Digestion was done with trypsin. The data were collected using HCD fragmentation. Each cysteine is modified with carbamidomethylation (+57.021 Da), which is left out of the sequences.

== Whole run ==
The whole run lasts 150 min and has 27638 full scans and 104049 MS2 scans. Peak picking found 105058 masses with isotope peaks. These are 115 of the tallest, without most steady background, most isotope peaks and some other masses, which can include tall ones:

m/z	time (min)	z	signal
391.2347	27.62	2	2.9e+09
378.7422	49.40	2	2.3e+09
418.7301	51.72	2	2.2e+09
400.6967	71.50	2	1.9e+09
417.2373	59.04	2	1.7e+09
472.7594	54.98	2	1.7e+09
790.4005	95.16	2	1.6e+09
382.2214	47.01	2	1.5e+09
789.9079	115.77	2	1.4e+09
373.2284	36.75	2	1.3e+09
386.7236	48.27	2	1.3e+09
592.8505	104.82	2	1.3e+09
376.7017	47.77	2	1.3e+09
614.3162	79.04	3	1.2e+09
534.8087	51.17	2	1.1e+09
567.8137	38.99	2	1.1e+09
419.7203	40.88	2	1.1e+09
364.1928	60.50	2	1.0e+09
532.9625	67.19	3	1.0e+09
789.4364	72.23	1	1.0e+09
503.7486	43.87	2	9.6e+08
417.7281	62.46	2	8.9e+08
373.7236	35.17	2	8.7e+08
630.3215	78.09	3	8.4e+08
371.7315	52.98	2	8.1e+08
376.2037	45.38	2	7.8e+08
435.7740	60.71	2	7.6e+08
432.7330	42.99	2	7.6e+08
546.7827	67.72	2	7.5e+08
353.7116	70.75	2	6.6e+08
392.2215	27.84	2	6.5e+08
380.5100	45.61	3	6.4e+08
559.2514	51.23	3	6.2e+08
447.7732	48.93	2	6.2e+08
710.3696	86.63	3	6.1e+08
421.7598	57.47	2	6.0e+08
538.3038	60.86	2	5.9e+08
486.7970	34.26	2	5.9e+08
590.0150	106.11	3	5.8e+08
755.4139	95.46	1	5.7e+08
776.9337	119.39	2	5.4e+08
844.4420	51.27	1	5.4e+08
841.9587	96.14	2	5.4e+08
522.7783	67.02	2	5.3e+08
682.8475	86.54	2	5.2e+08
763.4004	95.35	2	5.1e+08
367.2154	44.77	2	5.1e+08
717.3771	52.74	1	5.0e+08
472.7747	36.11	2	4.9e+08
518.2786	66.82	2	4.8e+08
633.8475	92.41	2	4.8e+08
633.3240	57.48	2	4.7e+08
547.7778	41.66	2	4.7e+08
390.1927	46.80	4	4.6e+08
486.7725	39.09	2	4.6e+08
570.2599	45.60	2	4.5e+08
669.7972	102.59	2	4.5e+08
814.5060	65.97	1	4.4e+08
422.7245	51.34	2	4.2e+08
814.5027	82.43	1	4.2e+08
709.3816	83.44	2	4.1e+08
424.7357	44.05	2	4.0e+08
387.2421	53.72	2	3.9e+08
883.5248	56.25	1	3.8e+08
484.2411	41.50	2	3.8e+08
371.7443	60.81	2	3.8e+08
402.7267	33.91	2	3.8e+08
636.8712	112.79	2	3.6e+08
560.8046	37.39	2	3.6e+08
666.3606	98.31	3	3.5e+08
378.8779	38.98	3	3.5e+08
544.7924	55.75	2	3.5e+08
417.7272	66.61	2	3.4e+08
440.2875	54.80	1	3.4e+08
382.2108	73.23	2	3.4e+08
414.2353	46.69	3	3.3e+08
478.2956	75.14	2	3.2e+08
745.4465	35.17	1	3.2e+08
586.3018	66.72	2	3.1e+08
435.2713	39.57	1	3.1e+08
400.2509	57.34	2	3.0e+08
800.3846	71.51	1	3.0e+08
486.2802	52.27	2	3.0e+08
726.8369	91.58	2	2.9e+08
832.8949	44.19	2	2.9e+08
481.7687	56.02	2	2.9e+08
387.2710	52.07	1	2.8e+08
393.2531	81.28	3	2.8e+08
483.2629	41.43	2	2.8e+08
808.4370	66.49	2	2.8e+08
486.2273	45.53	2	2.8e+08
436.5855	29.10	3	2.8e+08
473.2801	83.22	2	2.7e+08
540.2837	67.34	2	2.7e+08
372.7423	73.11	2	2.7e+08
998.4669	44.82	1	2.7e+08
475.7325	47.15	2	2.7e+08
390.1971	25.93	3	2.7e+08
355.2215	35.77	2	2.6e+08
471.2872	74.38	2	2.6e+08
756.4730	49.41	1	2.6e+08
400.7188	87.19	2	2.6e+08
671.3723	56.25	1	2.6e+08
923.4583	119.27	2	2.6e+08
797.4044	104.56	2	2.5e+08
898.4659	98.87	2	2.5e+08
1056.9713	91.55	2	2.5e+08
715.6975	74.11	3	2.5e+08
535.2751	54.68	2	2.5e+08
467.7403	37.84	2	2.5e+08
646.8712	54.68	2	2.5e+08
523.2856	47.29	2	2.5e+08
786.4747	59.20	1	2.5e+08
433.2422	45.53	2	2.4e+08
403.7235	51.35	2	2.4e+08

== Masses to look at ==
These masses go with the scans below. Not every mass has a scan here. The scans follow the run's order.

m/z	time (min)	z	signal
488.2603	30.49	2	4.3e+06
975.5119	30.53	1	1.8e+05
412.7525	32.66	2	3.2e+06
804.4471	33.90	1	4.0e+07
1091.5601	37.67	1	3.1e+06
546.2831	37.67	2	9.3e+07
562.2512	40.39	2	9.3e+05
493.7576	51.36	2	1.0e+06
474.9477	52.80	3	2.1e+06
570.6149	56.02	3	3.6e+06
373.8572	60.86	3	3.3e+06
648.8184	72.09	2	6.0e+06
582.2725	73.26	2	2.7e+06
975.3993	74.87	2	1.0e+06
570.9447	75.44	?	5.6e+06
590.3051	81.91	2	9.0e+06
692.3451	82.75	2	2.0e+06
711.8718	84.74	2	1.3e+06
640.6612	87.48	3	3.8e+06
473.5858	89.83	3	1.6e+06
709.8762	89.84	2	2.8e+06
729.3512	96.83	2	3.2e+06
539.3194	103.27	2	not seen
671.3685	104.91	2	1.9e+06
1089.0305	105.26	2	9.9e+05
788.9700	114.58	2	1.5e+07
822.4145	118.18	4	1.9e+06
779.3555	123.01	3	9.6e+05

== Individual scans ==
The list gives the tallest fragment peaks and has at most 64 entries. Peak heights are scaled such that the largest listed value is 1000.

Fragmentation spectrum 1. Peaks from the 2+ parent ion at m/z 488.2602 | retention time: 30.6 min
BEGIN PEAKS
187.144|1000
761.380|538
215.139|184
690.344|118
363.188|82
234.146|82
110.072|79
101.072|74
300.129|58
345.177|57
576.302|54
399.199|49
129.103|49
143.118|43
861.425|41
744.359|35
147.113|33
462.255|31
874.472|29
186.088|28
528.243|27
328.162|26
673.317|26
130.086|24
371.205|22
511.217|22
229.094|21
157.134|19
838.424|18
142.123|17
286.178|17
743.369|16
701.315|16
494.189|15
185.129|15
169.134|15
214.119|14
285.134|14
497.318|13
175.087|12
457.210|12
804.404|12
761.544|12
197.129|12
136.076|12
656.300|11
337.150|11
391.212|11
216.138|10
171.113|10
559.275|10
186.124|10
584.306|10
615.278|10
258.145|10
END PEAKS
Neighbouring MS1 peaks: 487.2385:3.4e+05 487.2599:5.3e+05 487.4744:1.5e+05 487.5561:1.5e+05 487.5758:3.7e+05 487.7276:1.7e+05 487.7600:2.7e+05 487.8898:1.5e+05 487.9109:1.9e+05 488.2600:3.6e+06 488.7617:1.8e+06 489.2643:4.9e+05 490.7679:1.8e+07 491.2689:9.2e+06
Hits:
- TLANNVESK (very high)
Assignments: 129.103 is y(1)-18; 130.086 is y(1)-17; 147.113 is y(1); 157.134 is internal-LA-28; 185.129 is internal-LA; 186.088 is internal-AN; 186.124 is internal-NV-28; 187.144 is a(2); 197.129 is b(2)-18; 214.119 is internal-NV; 215.139 is b(2); 216.138 is y(2)-18; 229.094 is internal-NN; 234.146 is y(2); 286.178 is b(3); 300.129 is internal-ANN; 328.162 is internal-NNV; 345.177 is y(3)-18; 363.188 is y(3); 399.199 is internal-ANNV; 462.255 is y(4); 559.275 is y(5)-17; 576.302 is y(5); 673.317 is y(6)-17; 690.344 is y(6); 743.369 is y(7)-18; 744.359 is y(7)-17; 761.380 is y(7); 874.472 is y(8)

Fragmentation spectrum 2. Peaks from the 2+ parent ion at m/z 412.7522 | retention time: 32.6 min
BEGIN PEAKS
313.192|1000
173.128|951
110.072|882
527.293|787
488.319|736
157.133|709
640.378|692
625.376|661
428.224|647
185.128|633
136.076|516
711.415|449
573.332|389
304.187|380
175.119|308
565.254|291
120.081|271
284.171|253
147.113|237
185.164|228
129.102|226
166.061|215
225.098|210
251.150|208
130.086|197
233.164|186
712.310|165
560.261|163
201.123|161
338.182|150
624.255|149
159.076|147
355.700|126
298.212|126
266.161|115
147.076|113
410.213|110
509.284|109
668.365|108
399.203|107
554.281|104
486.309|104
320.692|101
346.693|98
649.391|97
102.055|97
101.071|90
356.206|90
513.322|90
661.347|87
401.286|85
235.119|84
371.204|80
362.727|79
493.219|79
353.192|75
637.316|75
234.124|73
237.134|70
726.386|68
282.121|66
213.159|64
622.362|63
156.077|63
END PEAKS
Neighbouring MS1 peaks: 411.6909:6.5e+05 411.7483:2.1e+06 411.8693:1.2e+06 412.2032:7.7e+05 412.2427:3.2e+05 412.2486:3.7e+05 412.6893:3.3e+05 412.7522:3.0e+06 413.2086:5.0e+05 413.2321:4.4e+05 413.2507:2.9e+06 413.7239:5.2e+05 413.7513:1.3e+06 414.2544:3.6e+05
Hits:
- LAIVGSHK (very high)
Assignments: 110.072 is immonium H; 129.102 is y(1)-18; 130.086 is y(1)-17; 147.113 is y(1); 157.133 is a(2); 185.128 is b(2); 266.161 is y(2)-18; 282.121 is internal-GSH; 284.171 is y(2); 298.212 is b(3); 320.692 is y(6)^2; 353.192 is y(3)-18; 356.206 is y(7)^2; 371.204 is y(3); 410.213 is y(4)-18; 428.224 is y(4); 509.284 is y(5)-18; 527.293 is y(5); 622.362 is y(6)-18; 640.378 is y(6); 711.415 is y(7)

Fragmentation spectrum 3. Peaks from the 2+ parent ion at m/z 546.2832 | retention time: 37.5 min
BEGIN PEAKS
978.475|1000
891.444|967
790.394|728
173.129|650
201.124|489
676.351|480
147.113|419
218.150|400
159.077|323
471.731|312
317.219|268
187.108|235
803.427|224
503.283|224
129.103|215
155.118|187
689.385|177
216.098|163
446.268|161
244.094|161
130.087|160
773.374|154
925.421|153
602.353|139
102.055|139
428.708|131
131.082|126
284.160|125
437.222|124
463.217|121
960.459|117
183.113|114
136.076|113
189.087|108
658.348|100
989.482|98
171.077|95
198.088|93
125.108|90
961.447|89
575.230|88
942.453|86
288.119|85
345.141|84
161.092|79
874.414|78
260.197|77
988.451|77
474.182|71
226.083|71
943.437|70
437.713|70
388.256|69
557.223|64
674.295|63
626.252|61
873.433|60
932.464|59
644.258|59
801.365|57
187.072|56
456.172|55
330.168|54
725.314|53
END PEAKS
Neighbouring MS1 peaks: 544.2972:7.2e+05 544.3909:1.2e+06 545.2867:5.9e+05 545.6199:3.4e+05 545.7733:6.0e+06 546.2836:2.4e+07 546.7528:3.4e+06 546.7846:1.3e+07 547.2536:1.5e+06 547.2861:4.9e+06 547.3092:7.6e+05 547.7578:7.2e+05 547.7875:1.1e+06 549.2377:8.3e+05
Hits:
- LSTNETEVAK (very high)
Assignments: 102.055 is immonium E; 129.103 is y(1)-18; 130.087 is y(1)-17; 147.113 is y(1); 161.092 is internal-ST-28; 171.077 is internal-ST-18; 173.129 is a(2); 183.113 is b(2)-18; 189.087 is internal-ST; 198.088 is internal-TN-18; 201.124 is b(2); 216.098 is internal-TN; 218.150 is y(2); 226.083 is internal-NE-18; 244.094 is internal-NE; 284.160 is b(3)-18; 317.219 is y(3); 330.168 is y(6)-17^2; 345.141 is internal-TNE; 437.222 is y(8)-18^2; 437.713 is y(8)-17^2; 474.182 is internal-NETE; 658.348 is y(6)-18; 676.351 is y(6); 773.374 is y(7)-17; 790.394 is y(7); 873.433 is y(8)-18; 874.414 is b(8); 891.444 is y(8); 960.459 is y(9)-18; 961.447 is y(9)-17; 978.475 is y(9)

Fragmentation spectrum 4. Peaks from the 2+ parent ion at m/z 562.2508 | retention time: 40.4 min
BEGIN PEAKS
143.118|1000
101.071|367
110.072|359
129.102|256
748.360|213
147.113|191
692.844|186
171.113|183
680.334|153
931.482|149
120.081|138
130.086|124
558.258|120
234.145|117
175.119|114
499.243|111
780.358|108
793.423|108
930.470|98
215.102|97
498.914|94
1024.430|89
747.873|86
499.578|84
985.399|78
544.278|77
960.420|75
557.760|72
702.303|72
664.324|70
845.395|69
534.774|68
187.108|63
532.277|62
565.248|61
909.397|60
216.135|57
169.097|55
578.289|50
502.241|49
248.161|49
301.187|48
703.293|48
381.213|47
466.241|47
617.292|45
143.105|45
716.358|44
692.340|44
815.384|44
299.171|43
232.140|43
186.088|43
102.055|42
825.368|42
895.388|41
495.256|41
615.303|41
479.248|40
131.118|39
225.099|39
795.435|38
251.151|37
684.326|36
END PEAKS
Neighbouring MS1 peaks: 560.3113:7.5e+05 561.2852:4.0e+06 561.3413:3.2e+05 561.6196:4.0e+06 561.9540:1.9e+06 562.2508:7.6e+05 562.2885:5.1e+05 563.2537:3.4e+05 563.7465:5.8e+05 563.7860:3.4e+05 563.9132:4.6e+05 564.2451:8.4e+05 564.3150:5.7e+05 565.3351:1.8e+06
Hits:
- VDETM[+15.9949]DEIR (moderate)
Assignments: 102.055 is immonium E; 175.119 is y(1); 187.108 is a(2); 215.102 is b(2); 532.277 is y(4); 716.358 is y(6)-64; 780.358 is y(6); 909.397 is y(7); 1024.430 is y(8)

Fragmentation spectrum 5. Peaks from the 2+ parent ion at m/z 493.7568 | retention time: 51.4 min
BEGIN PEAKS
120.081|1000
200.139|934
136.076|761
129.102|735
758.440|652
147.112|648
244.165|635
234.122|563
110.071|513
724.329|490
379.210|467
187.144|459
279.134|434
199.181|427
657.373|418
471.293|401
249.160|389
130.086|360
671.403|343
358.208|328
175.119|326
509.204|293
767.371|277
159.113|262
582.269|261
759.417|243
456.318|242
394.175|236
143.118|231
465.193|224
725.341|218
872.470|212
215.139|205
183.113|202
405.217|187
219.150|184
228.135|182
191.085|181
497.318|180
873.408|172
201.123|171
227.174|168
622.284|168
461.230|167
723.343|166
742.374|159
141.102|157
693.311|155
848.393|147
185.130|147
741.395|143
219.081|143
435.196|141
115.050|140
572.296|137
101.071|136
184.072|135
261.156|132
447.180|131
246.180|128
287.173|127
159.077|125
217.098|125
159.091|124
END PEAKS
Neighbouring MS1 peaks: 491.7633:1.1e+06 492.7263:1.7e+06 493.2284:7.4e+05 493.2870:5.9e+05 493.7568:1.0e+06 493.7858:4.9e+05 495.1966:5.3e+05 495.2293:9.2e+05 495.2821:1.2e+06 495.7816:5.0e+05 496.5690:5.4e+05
Hits:
- GGNTWINPK (very high)
Assignments: 115.050 is b(2); 129.102 is y(1)-18; 130.086 is y(1)-17; 147.112 is y(1); 159.091 is immonium W; 244.165 is y(2); 358.208 is y(3); 471.293 is y(4); 657.373 is y(5); 725.341 is b(7)-18; 741.395 is y(6)-17; 872.470 is y(7)

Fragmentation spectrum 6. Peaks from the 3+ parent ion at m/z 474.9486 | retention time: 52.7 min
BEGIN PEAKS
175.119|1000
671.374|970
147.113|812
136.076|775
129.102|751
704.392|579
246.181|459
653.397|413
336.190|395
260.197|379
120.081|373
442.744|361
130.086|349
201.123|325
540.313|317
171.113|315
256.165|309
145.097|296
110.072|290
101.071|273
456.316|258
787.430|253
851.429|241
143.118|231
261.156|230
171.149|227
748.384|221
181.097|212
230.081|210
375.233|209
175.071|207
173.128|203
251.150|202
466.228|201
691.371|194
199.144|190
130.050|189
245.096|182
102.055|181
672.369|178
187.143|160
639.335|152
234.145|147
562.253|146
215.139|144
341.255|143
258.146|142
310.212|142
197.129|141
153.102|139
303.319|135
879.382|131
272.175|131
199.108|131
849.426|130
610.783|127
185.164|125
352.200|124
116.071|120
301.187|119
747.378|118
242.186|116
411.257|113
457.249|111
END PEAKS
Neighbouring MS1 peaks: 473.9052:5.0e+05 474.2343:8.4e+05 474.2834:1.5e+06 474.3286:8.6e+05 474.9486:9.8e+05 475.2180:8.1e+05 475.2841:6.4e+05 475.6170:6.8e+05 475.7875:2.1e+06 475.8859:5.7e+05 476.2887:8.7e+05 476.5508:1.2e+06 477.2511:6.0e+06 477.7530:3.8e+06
Hits:
- NKPTVLVPTTAGPK (moderate)
Assignments: 129.102 is y(1)-18; 130.086 is y(1)-17; 147.113 is y(1); 301.187 is y(3); 336.190 is y(7)^2; 540.313 is b(5); 653.397 is b(6); 671.374 is y(7)

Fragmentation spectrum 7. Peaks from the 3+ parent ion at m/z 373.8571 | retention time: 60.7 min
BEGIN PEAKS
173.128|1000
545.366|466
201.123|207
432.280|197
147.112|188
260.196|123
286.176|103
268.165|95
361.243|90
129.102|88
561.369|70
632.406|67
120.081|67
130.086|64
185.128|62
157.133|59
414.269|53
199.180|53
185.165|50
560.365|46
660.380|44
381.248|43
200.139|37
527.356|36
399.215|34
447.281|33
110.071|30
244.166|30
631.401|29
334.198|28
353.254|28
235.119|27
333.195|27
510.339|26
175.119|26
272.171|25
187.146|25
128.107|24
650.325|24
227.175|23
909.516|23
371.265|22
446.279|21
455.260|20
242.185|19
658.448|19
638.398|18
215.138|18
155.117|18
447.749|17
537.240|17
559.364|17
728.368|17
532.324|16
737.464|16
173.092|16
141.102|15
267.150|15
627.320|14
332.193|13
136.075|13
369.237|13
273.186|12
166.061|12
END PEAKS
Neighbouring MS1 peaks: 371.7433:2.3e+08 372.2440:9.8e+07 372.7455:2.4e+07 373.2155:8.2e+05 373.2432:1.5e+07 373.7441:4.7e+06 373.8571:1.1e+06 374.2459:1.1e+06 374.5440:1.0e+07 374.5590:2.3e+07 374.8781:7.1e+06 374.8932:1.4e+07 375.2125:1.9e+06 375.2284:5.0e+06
Hits:
- FFPTDIHSR (low)
Assignments: 110.071 is immonium H; 120.081 is immonium F; 175.119 is y(1); 267.150 is a(2); 399.215 is y(3); 627.320 is y(5); 728.368 is y(6)

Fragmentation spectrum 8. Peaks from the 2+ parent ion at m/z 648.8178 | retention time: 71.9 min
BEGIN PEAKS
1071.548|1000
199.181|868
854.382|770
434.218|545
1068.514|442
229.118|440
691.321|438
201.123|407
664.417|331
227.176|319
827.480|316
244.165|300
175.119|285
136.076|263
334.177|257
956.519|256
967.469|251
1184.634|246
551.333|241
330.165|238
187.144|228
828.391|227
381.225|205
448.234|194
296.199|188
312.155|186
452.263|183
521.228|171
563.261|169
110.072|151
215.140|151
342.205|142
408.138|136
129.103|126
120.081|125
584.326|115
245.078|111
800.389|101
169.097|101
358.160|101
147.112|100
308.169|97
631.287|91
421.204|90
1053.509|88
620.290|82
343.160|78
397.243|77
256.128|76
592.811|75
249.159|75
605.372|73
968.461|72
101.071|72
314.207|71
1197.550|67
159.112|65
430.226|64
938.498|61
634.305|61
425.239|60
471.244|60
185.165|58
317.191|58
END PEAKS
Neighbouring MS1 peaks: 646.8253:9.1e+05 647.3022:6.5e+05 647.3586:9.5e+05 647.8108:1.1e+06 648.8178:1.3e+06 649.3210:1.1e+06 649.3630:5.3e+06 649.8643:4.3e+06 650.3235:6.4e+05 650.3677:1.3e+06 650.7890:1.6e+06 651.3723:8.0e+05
Hits:
- VETLYQDMAAR (very high)
Assignments: 101.071 is immonium Q; 136.076 is immonium Y; 175.119 is y(1); 201.123 is a(2); 229.118 is b(2); 312.155 is b(3)-18; 317.191 is y(3); 330.165 is b(3); 425.239 is b(4)-18; 430.226 is y(4)-18; 448.234 is y(4); 563.261 is y(5); 691.321 is y(6); 854.382 is y(7); 967.469 is y(8); 1068.514 is y(9); 1197.550 is y(10)

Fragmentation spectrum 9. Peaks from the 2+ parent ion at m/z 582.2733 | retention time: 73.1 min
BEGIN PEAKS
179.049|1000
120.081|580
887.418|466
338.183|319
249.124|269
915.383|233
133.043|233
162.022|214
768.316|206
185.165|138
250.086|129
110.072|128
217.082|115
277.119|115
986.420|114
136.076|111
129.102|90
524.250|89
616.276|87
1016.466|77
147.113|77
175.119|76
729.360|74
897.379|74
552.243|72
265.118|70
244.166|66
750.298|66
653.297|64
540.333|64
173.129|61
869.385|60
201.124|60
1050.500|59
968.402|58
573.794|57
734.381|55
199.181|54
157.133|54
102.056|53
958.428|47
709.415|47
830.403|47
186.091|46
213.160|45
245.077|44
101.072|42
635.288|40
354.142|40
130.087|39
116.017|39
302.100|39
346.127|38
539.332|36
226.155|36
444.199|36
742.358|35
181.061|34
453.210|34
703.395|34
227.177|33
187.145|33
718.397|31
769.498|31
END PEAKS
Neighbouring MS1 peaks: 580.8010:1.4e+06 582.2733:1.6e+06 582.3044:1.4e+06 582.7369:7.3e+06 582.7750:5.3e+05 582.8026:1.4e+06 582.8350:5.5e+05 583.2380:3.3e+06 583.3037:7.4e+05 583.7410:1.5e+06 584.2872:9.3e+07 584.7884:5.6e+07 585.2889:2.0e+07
Hits:
- FEGTIYDYR (very high)
Assignments: 102.056 is immonium E; 120.081 is immonium F; 136.076 is immonium Y; 175.119 is y(1); 249.124 is a(2); 277.119 is b(2); 338.183 is y(2); 453.210 is y(3); 616.276 is y(4); 729.360 is y(5); 830.403 is y(6); 887.418 is y(7); 1016.466 is y(8)

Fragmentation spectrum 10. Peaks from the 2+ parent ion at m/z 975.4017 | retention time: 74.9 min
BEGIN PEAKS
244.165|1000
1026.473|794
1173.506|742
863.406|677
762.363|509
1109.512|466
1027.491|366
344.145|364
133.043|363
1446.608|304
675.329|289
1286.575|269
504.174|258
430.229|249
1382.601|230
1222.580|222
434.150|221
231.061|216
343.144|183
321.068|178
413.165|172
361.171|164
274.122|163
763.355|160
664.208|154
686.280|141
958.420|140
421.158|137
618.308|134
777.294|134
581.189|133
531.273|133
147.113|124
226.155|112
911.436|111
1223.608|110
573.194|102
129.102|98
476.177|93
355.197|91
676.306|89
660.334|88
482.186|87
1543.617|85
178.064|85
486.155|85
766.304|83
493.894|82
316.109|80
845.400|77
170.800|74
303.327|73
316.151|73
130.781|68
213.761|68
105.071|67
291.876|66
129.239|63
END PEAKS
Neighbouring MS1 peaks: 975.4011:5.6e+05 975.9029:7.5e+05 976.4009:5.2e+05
Hits:
- DDLCCIM[+15.9949]YTSGSTGEPK (very high)
Assignments: 129.102 is y(1)-18; 133.043 is immonium C(cam); 147.113 is y(1); 226.155 is y(2)-18; 231.061 is b(2); 244.165 is y(2); 274.122 is internal-LC; 316.151 is a(3); 321.068 is internal-CC; 344.145 is b(3); 355.197 is y(3)-18; 421.158 is internal-CIM[+15.9949]; 430.229 is y(4); 434.150 is internal-LCC; 476.177 is a(4); 504.174 is b(4); 531.273 is y(5); 581.189 is internal-CCIM[+15.9949]; 618.308 is y(6); 664.208 is b(5); 675.329 is y(7); 762.363 is y(8); 777.294 is b(6); 845.400 is y(9)-18; 863.406 is y(9); 1026.473 is y(10); 1109.512 is y(11)-64; 1173.506 is y(11); 1286.575 is y(12); 1446.608 is y(13)

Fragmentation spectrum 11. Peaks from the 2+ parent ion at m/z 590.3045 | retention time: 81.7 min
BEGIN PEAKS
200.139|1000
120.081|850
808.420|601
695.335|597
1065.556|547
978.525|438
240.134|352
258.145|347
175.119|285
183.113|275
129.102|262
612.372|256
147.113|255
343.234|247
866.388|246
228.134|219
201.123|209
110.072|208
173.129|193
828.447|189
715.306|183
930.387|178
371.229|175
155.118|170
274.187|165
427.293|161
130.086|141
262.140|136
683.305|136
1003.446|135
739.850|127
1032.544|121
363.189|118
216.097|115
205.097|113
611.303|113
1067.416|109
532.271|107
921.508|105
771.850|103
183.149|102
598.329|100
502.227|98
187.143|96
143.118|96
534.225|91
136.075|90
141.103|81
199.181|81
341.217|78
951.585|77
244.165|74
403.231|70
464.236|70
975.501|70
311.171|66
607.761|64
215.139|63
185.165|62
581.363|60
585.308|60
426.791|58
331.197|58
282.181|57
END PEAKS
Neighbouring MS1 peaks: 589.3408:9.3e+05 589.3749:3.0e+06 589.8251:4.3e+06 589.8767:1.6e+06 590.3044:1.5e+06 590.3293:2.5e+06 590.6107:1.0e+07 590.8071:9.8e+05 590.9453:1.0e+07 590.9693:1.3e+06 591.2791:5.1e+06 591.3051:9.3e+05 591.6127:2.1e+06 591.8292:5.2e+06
Hits:
- FGFSEPIASPK (high)
Assignments: 120.081 is immonium F; 129.102 is y(1)-18; 130.086 is y(1)-17; 147.113 is y(1); 205.097 is b(2); 244.165 is y(2); 331.197 is y(3); 612.372 is y(6); 828.447 is y(8); 1032.544 is y(10)

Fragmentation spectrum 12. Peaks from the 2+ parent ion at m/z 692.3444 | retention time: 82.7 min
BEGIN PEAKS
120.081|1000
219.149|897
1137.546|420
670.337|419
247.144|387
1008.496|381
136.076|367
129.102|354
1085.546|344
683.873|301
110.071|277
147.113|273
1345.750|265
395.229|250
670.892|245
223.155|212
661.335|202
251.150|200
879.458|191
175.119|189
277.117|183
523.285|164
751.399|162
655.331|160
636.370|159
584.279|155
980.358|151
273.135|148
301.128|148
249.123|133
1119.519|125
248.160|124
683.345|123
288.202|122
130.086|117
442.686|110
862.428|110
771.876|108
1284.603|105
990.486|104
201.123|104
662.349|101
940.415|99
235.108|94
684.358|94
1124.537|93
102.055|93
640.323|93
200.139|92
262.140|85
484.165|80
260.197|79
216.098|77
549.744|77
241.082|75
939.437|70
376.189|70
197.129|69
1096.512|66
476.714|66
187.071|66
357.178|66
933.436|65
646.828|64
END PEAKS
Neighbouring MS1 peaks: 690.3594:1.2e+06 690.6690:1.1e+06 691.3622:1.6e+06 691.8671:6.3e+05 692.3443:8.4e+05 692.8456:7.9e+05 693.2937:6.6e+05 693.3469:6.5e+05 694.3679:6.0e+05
Hits:
- VFEEQDLQFTK (very high)
Assignments: 102.055 is immonium E; 120.081 is immonium F; 129.102 is y(1)-18; 130.086 is y(1)-17; 147.113 is y(1); 219.149 is a(2); 247.144 is b(2); 248.160 is y(2); 249.123 is internal-FT; 277.117 is internal-FE; 357.178 is internal-QDL; 376.189 is b(3); 395.229 is y(3); 523.285 is y(4); 636.370 is y(5); 683.345 is prec-18^2; 751.399 is y(6); 862.428 is y(7)-17; 879.458 is y(7); 990.486 is y(8)-18; 1008.496 is y(8); 1137.546 is y(9); 1284.603 is y(10)

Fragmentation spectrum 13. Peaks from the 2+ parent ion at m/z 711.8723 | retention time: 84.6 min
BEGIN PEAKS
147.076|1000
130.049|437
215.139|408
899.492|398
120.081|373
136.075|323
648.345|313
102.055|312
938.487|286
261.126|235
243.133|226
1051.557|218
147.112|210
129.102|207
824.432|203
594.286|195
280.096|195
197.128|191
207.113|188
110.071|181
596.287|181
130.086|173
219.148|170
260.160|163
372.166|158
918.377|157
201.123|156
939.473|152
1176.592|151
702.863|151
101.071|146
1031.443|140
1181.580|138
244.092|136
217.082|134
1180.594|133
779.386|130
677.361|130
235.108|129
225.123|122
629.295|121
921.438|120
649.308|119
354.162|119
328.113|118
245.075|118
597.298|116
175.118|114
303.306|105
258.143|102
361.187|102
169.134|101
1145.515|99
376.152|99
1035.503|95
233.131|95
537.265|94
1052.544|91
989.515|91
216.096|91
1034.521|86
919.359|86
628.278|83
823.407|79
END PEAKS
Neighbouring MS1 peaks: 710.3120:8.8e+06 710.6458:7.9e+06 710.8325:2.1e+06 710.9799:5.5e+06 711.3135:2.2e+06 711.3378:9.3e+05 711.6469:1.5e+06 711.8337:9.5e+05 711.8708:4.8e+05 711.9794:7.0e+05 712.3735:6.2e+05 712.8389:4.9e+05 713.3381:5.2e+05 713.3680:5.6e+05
Hits:
- ELELNFSRPW[+3.9949]K (high)
Assignments: 102.055 is a(1); 120.081 is immonium F; 129.102 is y(1)-18; 130.086 is y(1)-17; 147.112 is y(1); 215.139 is a(2); 225.123 is b(2)-18; 243.133 is b(2); 354.162 is b(3)-18; 677.361 is y(5); 702.863 is prec-18^2; 824.432 is y(6); 921.438 is y(7)-17; 938.487 is y(7); 989.515 is b(8); 1034.521 is y(8)-17; 1051.557 is y(8); 1180.594 is y(9)

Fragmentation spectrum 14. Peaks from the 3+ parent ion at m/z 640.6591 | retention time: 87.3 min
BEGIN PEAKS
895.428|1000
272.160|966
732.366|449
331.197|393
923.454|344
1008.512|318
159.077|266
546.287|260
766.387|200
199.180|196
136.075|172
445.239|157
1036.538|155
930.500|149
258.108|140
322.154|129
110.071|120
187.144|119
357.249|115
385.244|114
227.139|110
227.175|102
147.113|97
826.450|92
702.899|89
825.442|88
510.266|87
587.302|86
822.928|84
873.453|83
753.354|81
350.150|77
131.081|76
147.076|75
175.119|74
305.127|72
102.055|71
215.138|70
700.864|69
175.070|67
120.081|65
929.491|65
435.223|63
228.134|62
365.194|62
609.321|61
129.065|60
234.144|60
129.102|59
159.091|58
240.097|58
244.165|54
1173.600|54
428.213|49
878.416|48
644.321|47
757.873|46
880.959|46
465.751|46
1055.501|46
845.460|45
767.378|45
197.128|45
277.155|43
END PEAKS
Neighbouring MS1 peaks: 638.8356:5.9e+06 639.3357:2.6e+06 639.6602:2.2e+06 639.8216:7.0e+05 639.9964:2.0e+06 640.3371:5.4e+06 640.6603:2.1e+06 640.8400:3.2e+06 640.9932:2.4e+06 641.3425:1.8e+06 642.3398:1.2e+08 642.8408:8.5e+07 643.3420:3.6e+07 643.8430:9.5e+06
Hits:
- SSTLMLNHLGLNEYATR (very high)
Assignments: 102.055 is immonium E; 110.071 is immonium H; 136.075 is immonium Y; 147.076 is a(2); 175.070 is b(2); 175.119 is y(1); 258.108 is b(3)-18; 365.194 is internal-LNH; 510.266 is y(4); 587.302 is y(10)^2; 644.321 is y(11)^2; 700.864 is y(12)^2; 753.354 is y(6); 757.873 is y(13)-17^2; 766.387 is y(13)^2; 822.928 is y(14)^2; 873.453 is y(15)^2; 923.454 is y(8); 1036.538 is y(9); 1173.600 is y(10)

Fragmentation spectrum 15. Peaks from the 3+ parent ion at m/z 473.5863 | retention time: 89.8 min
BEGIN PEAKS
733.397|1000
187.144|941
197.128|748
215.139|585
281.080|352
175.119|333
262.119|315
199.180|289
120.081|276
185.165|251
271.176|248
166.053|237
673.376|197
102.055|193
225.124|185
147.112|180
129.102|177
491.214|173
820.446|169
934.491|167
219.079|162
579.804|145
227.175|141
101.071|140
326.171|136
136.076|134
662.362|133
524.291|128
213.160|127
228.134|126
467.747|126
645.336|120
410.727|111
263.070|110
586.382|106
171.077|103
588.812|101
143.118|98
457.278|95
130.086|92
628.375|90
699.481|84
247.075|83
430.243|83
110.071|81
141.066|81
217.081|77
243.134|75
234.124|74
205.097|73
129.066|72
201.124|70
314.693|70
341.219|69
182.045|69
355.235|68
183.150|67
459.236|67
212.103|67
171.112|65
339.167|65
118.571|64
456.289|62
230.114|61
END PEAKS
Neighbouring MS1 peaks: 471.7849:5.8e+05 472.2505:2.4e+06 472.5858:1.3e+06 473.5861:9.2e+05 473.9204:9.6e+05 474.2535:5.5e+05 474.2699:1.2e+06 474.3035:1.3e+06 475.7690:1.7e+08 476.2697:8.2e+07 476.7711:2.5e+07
Compared with scan 13, this peptide measures about 3.99 Da lighter. The peaks in common include scan 13's b(2) and y(1). Moved by the same mass: that scan's y(5) to 673.376, y(6) to 820.446, y(7) to 934.491.
Hits:
- ELELNFSRPWK (very high)
Assignments: 102.055 is a(1); 120.081 is immonium F; 129.102 is y(1)-18; 130.086 is y(1)-17; 147.112 is y(1); 215.139 is a(2); 225.124 is b(2)-18; 243.134 is b(2); 410.727 is y(6)^2; 430.243 is y(3); 459.236 is y(7)-17^2; 467.747 is y(7)^2; 524.291 is y(8)^2; 579.804 is y(9)-18^2; 588.812 is y(9)^2; 673.376 is y(5); 820.446 is y(6); 934.491 is y(7)

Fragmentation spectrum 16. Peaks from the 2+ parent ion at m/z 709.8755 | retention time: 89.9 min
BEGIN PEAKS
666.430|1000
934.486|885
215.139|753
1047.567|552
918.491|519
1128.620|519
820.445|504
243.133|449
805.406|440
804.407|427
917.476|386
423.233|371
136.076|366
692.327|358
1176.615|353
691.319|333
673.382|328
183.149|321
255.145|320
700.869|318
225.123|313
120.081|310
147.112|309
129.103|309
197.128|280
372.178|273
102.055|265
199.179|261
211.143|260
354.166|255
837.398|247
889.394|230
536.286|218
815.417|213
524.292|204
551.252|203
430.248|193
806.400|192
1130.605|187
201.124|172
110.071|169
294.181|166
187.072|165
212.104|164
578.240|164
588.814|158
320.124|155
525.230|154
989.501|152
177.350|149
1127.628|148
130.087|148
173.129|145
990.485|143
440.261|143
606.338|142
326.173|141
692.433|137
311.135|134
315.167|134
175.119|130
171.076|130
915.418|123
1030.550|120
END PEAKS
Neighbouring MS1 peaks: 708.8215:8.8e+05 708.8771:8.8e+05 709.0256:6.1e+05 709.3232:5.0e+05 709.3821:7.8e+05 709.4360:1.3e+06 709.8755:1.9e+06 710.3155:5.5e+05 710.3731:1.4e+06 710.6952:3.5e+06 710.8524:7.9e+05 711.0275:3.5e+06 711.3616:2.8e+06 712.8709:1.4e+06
The same neutral mass as scan 15, in a different charge state and at about the same time. Shared peaks include scan 15's b(2), y(1), y(3), y(5), y(6), y(7), y(8)^2 and y(9)^2.
Hits:
- ELELNFSRPWK (very high)
Assignments: 102.055 is a(1); 120.081 is immonium F; 129.103 is y(1)-18; 130.087 is y(1)-17; 147.112 is y(1); 215.139 is a(2); 225.123 is b(2)-18; 243.133 is b(2); 354.166 is b(3)-18; 372.178 is b(3); 430.248 is y(3); 524.292 is y(8)^2; 588.814 is y(9)^2; 673.382 is y(5); 700.869 is prec-18^2; 820.445 is y(6); 917.476 is y(7)-17; 934.486 is y(7); 989.501 is b(8); 1030.550 is y(8)-17; 1047.567 is y(8); 1176.615 is y(9)

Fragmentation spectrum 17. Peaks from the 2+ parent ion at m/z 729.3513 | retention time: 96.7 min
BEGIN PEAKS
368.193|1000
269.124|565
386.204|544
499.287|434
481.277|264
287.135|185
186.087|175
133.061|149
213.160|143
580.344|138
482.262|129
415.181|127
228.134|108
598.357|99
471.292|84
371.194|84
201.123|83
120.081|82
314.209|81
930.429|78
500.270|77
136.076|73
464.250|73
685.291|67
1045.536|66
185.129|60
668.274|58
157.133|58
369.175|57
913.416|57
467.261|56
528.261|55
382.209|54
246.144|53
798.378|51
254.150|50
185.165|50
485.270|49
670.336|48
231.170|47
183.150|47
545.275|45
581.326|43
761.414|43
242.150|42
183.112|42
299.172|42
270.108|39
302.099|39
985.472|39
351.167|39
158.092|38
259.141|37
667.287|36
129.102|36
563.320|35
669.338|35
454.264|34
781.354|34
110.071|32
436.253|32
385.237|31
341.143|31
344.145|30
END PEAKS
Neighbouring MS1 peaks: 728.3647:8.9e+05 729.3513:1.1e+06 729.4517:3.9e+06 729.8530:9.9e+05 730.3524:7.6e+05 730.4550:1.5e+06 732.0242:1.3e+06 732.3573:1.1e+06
Hits:
- LADDIPSNSPMAIN (high)
Assignments: 133.061 is y(1); 157.133 is a(2); 185.129 is b(2); 228.134 is y(2)-18; 246.144 is y(2); 299.172 is y(3)-18; 415.181 is b(4); 500.270 is a(5); 528.261 is b(5); 545.275 is y(5); 913.416 is b(9); 930.429 is y(9)

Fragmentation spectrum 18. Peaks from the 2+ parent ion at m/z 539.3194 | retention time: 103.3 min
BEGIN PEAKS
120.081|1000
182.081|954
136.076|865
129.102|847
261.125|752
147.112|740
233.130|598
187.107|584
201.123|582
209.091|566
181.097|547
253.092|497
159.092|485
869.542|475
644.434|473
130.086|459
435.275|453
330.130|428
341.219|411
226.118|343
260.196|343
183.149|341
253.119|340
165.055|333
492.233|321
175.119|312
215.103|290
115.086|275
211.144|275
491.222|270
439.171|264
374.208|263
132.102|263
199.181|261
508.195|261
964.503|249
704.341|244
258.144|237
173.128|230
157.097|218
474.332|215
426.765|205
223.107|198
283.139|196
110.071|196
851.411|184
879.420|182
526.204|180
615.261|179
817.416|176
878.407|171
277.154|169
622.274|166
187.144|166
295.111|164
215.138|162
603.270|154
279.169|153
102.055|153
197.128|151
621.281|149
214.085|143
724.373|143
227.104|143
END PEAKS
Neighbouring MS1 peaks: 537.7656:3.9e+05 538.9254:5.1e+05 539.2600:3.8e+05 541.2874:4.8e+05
Hits:
- [-17.0265]-QPPQGLTILK (high)
Assignments: 129.102 is y(1)-18; 130.086 is y(1)-17; 147.112 is y(1); 181.097 is a(2); 209.091 is b(2); 260.196 is y(2); 283.139 is internal-PQG; 426.765 is y(8)-17^2; 435.275 is y(8)^2; 474.332 is y(4); 491.222 is b(5); 644.434 is y(6); 869.542 is y(8)

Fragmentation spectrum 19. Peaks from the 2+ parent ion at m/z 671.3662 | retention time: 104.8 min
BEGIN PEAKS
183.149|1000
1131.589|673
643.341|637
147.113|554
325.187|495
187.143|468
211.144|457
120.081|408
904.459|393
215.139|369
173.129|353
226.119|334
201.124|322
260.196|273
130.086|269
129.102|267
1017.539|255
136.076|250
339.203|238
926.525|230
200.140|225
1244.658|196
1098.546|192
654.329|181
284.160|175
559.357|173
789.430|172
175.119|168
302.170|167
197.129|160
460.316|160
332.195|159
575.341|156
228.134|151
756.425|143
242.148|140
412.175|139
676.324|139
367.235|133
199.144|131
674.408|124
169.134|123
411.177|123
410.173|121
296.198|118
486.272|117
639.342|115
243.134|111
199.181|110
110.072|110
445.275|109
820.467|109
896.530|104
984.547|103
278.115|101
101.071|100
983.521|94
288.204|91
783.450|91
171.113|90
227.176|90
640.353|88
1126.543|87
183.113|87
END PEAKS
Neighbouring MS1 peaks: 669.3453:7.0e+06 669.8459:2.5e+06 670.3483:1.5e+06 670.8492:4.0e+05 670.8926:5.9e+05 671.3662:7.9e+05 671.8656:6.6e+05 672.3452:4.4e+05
Hits:
- PLNIDDVDSIIK (very high)
Assignments: 129.102 is y(1)-18; 130.086 is y(1)-17; 147.113 is y(1); 183.149 is a(2); 211.144 is b(2); 260.196 is y(2); 325.187 is b(3); 460.316 is y(4); 575.341 is y(5); 674.408 is y(6); 789.430 is y(7); 904.459 is y(8); 1017.539 is y(9); 1131.589 is y(10); 1244.658 is y(11)

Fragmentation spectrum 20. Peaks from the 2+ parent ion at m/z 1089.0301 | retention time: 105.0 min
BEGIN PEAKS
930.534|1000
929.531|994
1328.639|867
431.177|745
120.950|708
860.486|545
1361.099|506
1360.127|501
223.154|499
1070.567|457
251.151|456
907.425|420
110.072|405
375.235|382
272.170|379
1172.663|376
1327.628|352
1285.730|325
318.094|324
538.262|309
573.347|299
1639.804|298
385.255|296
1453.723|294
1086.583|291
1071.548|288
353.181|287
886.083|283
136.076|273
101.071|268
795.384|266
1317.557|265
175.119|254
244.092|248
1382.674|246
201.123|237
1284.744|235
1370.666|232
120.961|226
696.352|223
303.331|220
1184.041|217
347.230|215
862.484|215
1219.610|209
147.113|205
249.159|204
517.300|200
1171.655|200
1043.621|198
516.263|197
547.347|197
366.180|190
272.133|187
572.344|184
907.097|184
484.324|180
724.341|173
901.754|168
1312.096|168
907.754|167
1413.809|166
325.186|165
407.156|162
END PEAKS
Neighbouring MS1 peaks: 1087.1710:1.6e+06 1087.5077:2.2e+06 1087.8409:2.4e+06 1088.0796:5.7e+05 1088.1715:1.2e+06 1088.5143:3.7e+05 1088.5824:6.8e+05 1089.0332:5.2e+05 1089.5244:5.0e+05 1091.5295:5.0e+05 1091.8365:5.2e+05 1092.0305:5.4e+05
Hits:
- HIDTAWAYETEPFVGEAIK (very high)
Assignments: 110.072 is immonium H; 136.076 is immonium Y; 147.113 is y(1); 223.154 is a(2); 251.151 is b(2); 366.180 is b(3); 517.300 is y(5); 538.262 is b(5); 696.352 is a(6); 724.341 is b(6); 795.384 is b(7); 860.486 is y(8); 1219.610 is y(11); 1317.557 is b(11); 1382.674 is y(12); 1453.723 is y(13); 1639.804 is y(14)

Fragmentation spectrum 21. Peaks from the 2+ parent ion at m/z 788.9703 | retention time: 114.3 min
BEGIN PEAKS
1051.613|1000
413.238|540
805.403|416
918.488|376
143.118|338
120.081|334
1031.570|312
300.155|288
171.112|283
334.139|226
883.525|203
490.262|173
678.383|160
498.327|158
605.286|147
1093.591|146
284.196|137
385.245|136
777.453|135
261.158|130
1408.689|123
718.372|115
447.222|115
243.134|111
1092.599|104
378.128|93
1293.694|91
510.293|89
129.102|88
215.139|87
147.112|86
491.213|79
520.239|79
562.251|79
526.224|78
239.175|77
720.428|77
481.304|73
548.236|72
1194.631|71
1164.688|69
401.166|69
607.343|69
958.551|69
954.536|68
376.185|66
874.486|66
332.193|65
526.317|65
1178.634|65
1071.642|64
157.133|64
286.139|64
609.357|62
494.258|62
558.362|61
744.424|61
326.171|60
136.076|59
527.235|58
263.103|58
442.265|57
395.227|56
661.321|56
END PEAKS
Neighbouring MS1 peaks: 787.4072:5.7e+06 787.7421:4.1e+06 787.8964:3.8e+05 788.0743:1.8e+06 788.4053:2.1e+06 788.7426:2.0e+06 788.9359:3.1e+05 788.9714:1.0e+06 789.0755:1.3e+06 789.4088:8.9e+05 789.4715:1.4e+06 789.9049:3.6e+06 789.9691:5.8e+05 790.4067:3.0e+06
Hits:
- LGIEIPAPEVLAVQK (very high)
Assignments: 129.102 is y(1)-18; 143.118 is a(2); 147.112 is y(1); 171.112 is b(2); 284.196 is b(3); 300.155 is internal-GIE; 326.171 is internal-PEV; 385.245 is a(4); 395.227 is b(4)-18; 413.238 is b(4); 442.265 is y(8)^2; 494.258 is internal-PAPEV; 498.327 is a(5); 510.293 is internal-PEVLA; 526.317 is b(5); 558.362 is y(5); 607.343 is internal-PAPEVL; 609.357 is internal-PEVLAV; 883.525 is y(8); 1051.613 is y(10); 1164.688 is y(11)

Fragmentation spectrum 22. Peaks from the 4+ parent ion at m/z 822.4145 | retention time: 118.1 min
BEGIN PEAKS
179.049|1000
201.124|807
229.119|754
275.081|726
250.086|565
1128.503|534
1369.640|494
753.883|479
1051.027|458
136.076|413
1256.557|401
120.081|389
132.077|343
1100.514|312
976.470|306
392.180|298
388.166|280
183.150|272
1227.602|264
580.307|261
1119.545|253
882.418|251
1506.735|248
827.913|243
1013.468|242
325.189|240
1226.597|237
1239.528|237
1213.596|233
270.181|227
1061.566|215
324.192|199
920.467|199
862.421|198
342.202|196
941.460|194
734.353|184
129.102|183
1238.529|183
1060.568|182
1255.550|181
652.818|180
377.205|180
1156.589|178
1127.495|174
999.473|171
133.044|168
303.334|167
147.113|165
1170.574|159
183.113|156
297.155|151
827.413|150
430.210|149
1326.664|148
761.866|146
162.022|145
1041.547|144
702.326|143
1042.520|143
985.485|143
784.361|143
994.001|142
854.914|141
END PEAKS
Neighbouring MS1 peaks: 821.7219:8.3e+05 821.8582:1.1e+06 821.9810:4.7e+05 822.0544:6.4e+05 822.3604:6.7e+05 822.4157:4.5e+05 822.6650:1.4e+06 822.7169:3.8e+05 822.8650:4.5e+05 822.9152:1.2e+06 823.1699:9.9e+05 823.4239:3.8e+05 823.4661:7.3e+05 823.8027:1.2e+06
Hits:
- EVLYDLENPINFSVFPGHQGGPHNHTIAAL (high)
Assignments: 120.081 is immonium F; 136.076 is immonium Y; 201.124 is a(2); 229.119 is b(2); 324.192 is b(3)-18; 325.189 is internal-NPI; 342.202 is b(3); 392.180 is internal-LYD; 753.883 is y(15)^2; 827.413 is y(16)^2; 827.913 is y(16)^2+i; 862.421 is b(7); 920.467 is y(18)^2; 976.470 is b(8); 985.485 is y(19)-17^2; 994.001 is y(19)^2; 1042.520 is y(20)-17^2; 1051.027 is y(20)^2

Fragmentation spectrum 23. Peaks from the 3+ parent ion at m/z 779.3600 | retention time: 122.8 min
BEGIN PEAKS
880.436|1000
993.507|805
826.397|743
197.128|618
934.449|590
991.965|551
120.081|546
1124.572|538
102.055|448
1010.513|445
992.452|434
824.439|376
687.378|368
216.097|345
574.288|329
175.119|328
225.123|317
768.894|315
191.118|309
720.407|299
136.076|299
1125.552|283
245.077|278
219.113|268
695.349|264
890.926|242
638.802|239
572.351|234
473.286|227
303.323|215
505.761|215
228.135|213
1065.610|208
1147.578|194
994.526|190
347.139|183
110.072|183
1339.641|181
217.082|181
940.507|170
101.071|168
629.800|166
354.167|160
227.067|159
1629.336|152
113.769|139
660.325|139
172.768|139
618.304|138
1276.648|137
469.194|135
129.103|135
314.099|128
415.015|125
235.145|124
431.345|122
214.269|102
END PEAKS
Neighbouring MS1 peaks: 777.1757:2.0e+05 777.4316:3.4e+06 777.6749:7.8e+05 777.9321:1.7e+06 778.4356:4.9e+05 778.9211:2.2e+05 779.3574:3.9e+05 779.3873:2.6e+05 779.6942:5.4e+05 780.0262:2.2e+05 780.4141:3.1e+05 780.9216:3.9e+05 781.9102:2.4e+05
Hits:
- [-17.0265]-QLEDSEDFLEHWHDVAGGIR (very high)
Assignments: 101.071 is immonium Q; 102.055 is immonium E; 110.072 is immonium H; 120.081 is immonium F; 175.119 is y(1); 197.128 is a(2); 217.082 is internal-SE; 225.123 is b(2); 227.067 is internal-ED-18; 228.135 is internal-VAG; 245.077 is internal-ED; 354.167 is b(3); 469.194 is b(4); 473.286 is y(5); 505.761 is y(9)^2; 572.351 is y(6); 574.288 is y(10)^2; 629.800 is y(11)-18^2; 638.802 is y(11)^2; 687.378 is y(7); 695.349 is y(12)^2; 768.894 is y(13)^2; 824.439 is y(8); 826.397 is y(14)^2; 890.926 is y(15)^2; 934.449 is y(16)^2; 991.965 is y(17)^2; 993.507 is y(9)-17; 1010.513 is y(9); 1147.578 is y(10)

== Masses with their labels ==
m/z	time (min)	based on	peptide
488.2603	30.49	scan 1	TLANNVESK
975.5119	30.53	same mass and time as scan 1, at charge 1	TLANNVESK
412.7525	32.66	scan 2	LAIVGSHK
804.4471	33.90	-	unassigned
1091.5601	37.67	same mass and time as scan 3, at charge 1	LSTNETEVAK
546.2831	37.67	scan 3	LSTNETEVAK
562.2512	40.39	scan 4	VDETM[+15.9949]DEIR (uncertain)
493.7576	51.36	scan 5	GGNTWINPK
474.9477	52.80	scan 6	NKPTVLVPTTAGPK (uncertain)
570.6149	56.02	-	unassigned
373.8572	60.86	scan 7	FFPTDIHSR (only a guess)
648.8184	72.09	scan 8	VETLYQDMAAR
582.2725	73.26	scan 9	FEGTIYDYR
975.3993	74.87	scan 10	DDLCCIM[+15.9949]YTSGSTGEPK
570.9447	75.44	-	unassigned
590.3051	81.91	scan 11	FGFSEPIASPK
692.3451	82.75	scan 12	VFEEQDLQFTK
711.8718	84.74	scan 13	ELELNFSRPW[+3.9949]K
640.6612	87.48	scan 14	SSTLMLNHLGLNEYATR
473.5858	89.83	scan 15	ELELNFSRPWK
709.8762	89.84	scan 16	ELELNFSRPWK
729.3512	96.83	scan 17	LADDIPSNSPMAIN
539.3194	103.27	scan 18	[-17.0265]-QPPQGLTILK
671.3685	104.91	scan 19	PLNIDDVDSIIK
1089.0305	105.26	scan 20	HIDTAWAYETEPFVGEAIK
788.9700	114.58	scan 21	LGIEIPAPEVLAVQK
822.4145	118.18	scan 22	EVLYDLENPINFSVFPGHQGGPHNHTIAAL
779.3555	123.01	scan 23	[-17.0265]-QLEDSEDFLEHWHDVAGGIR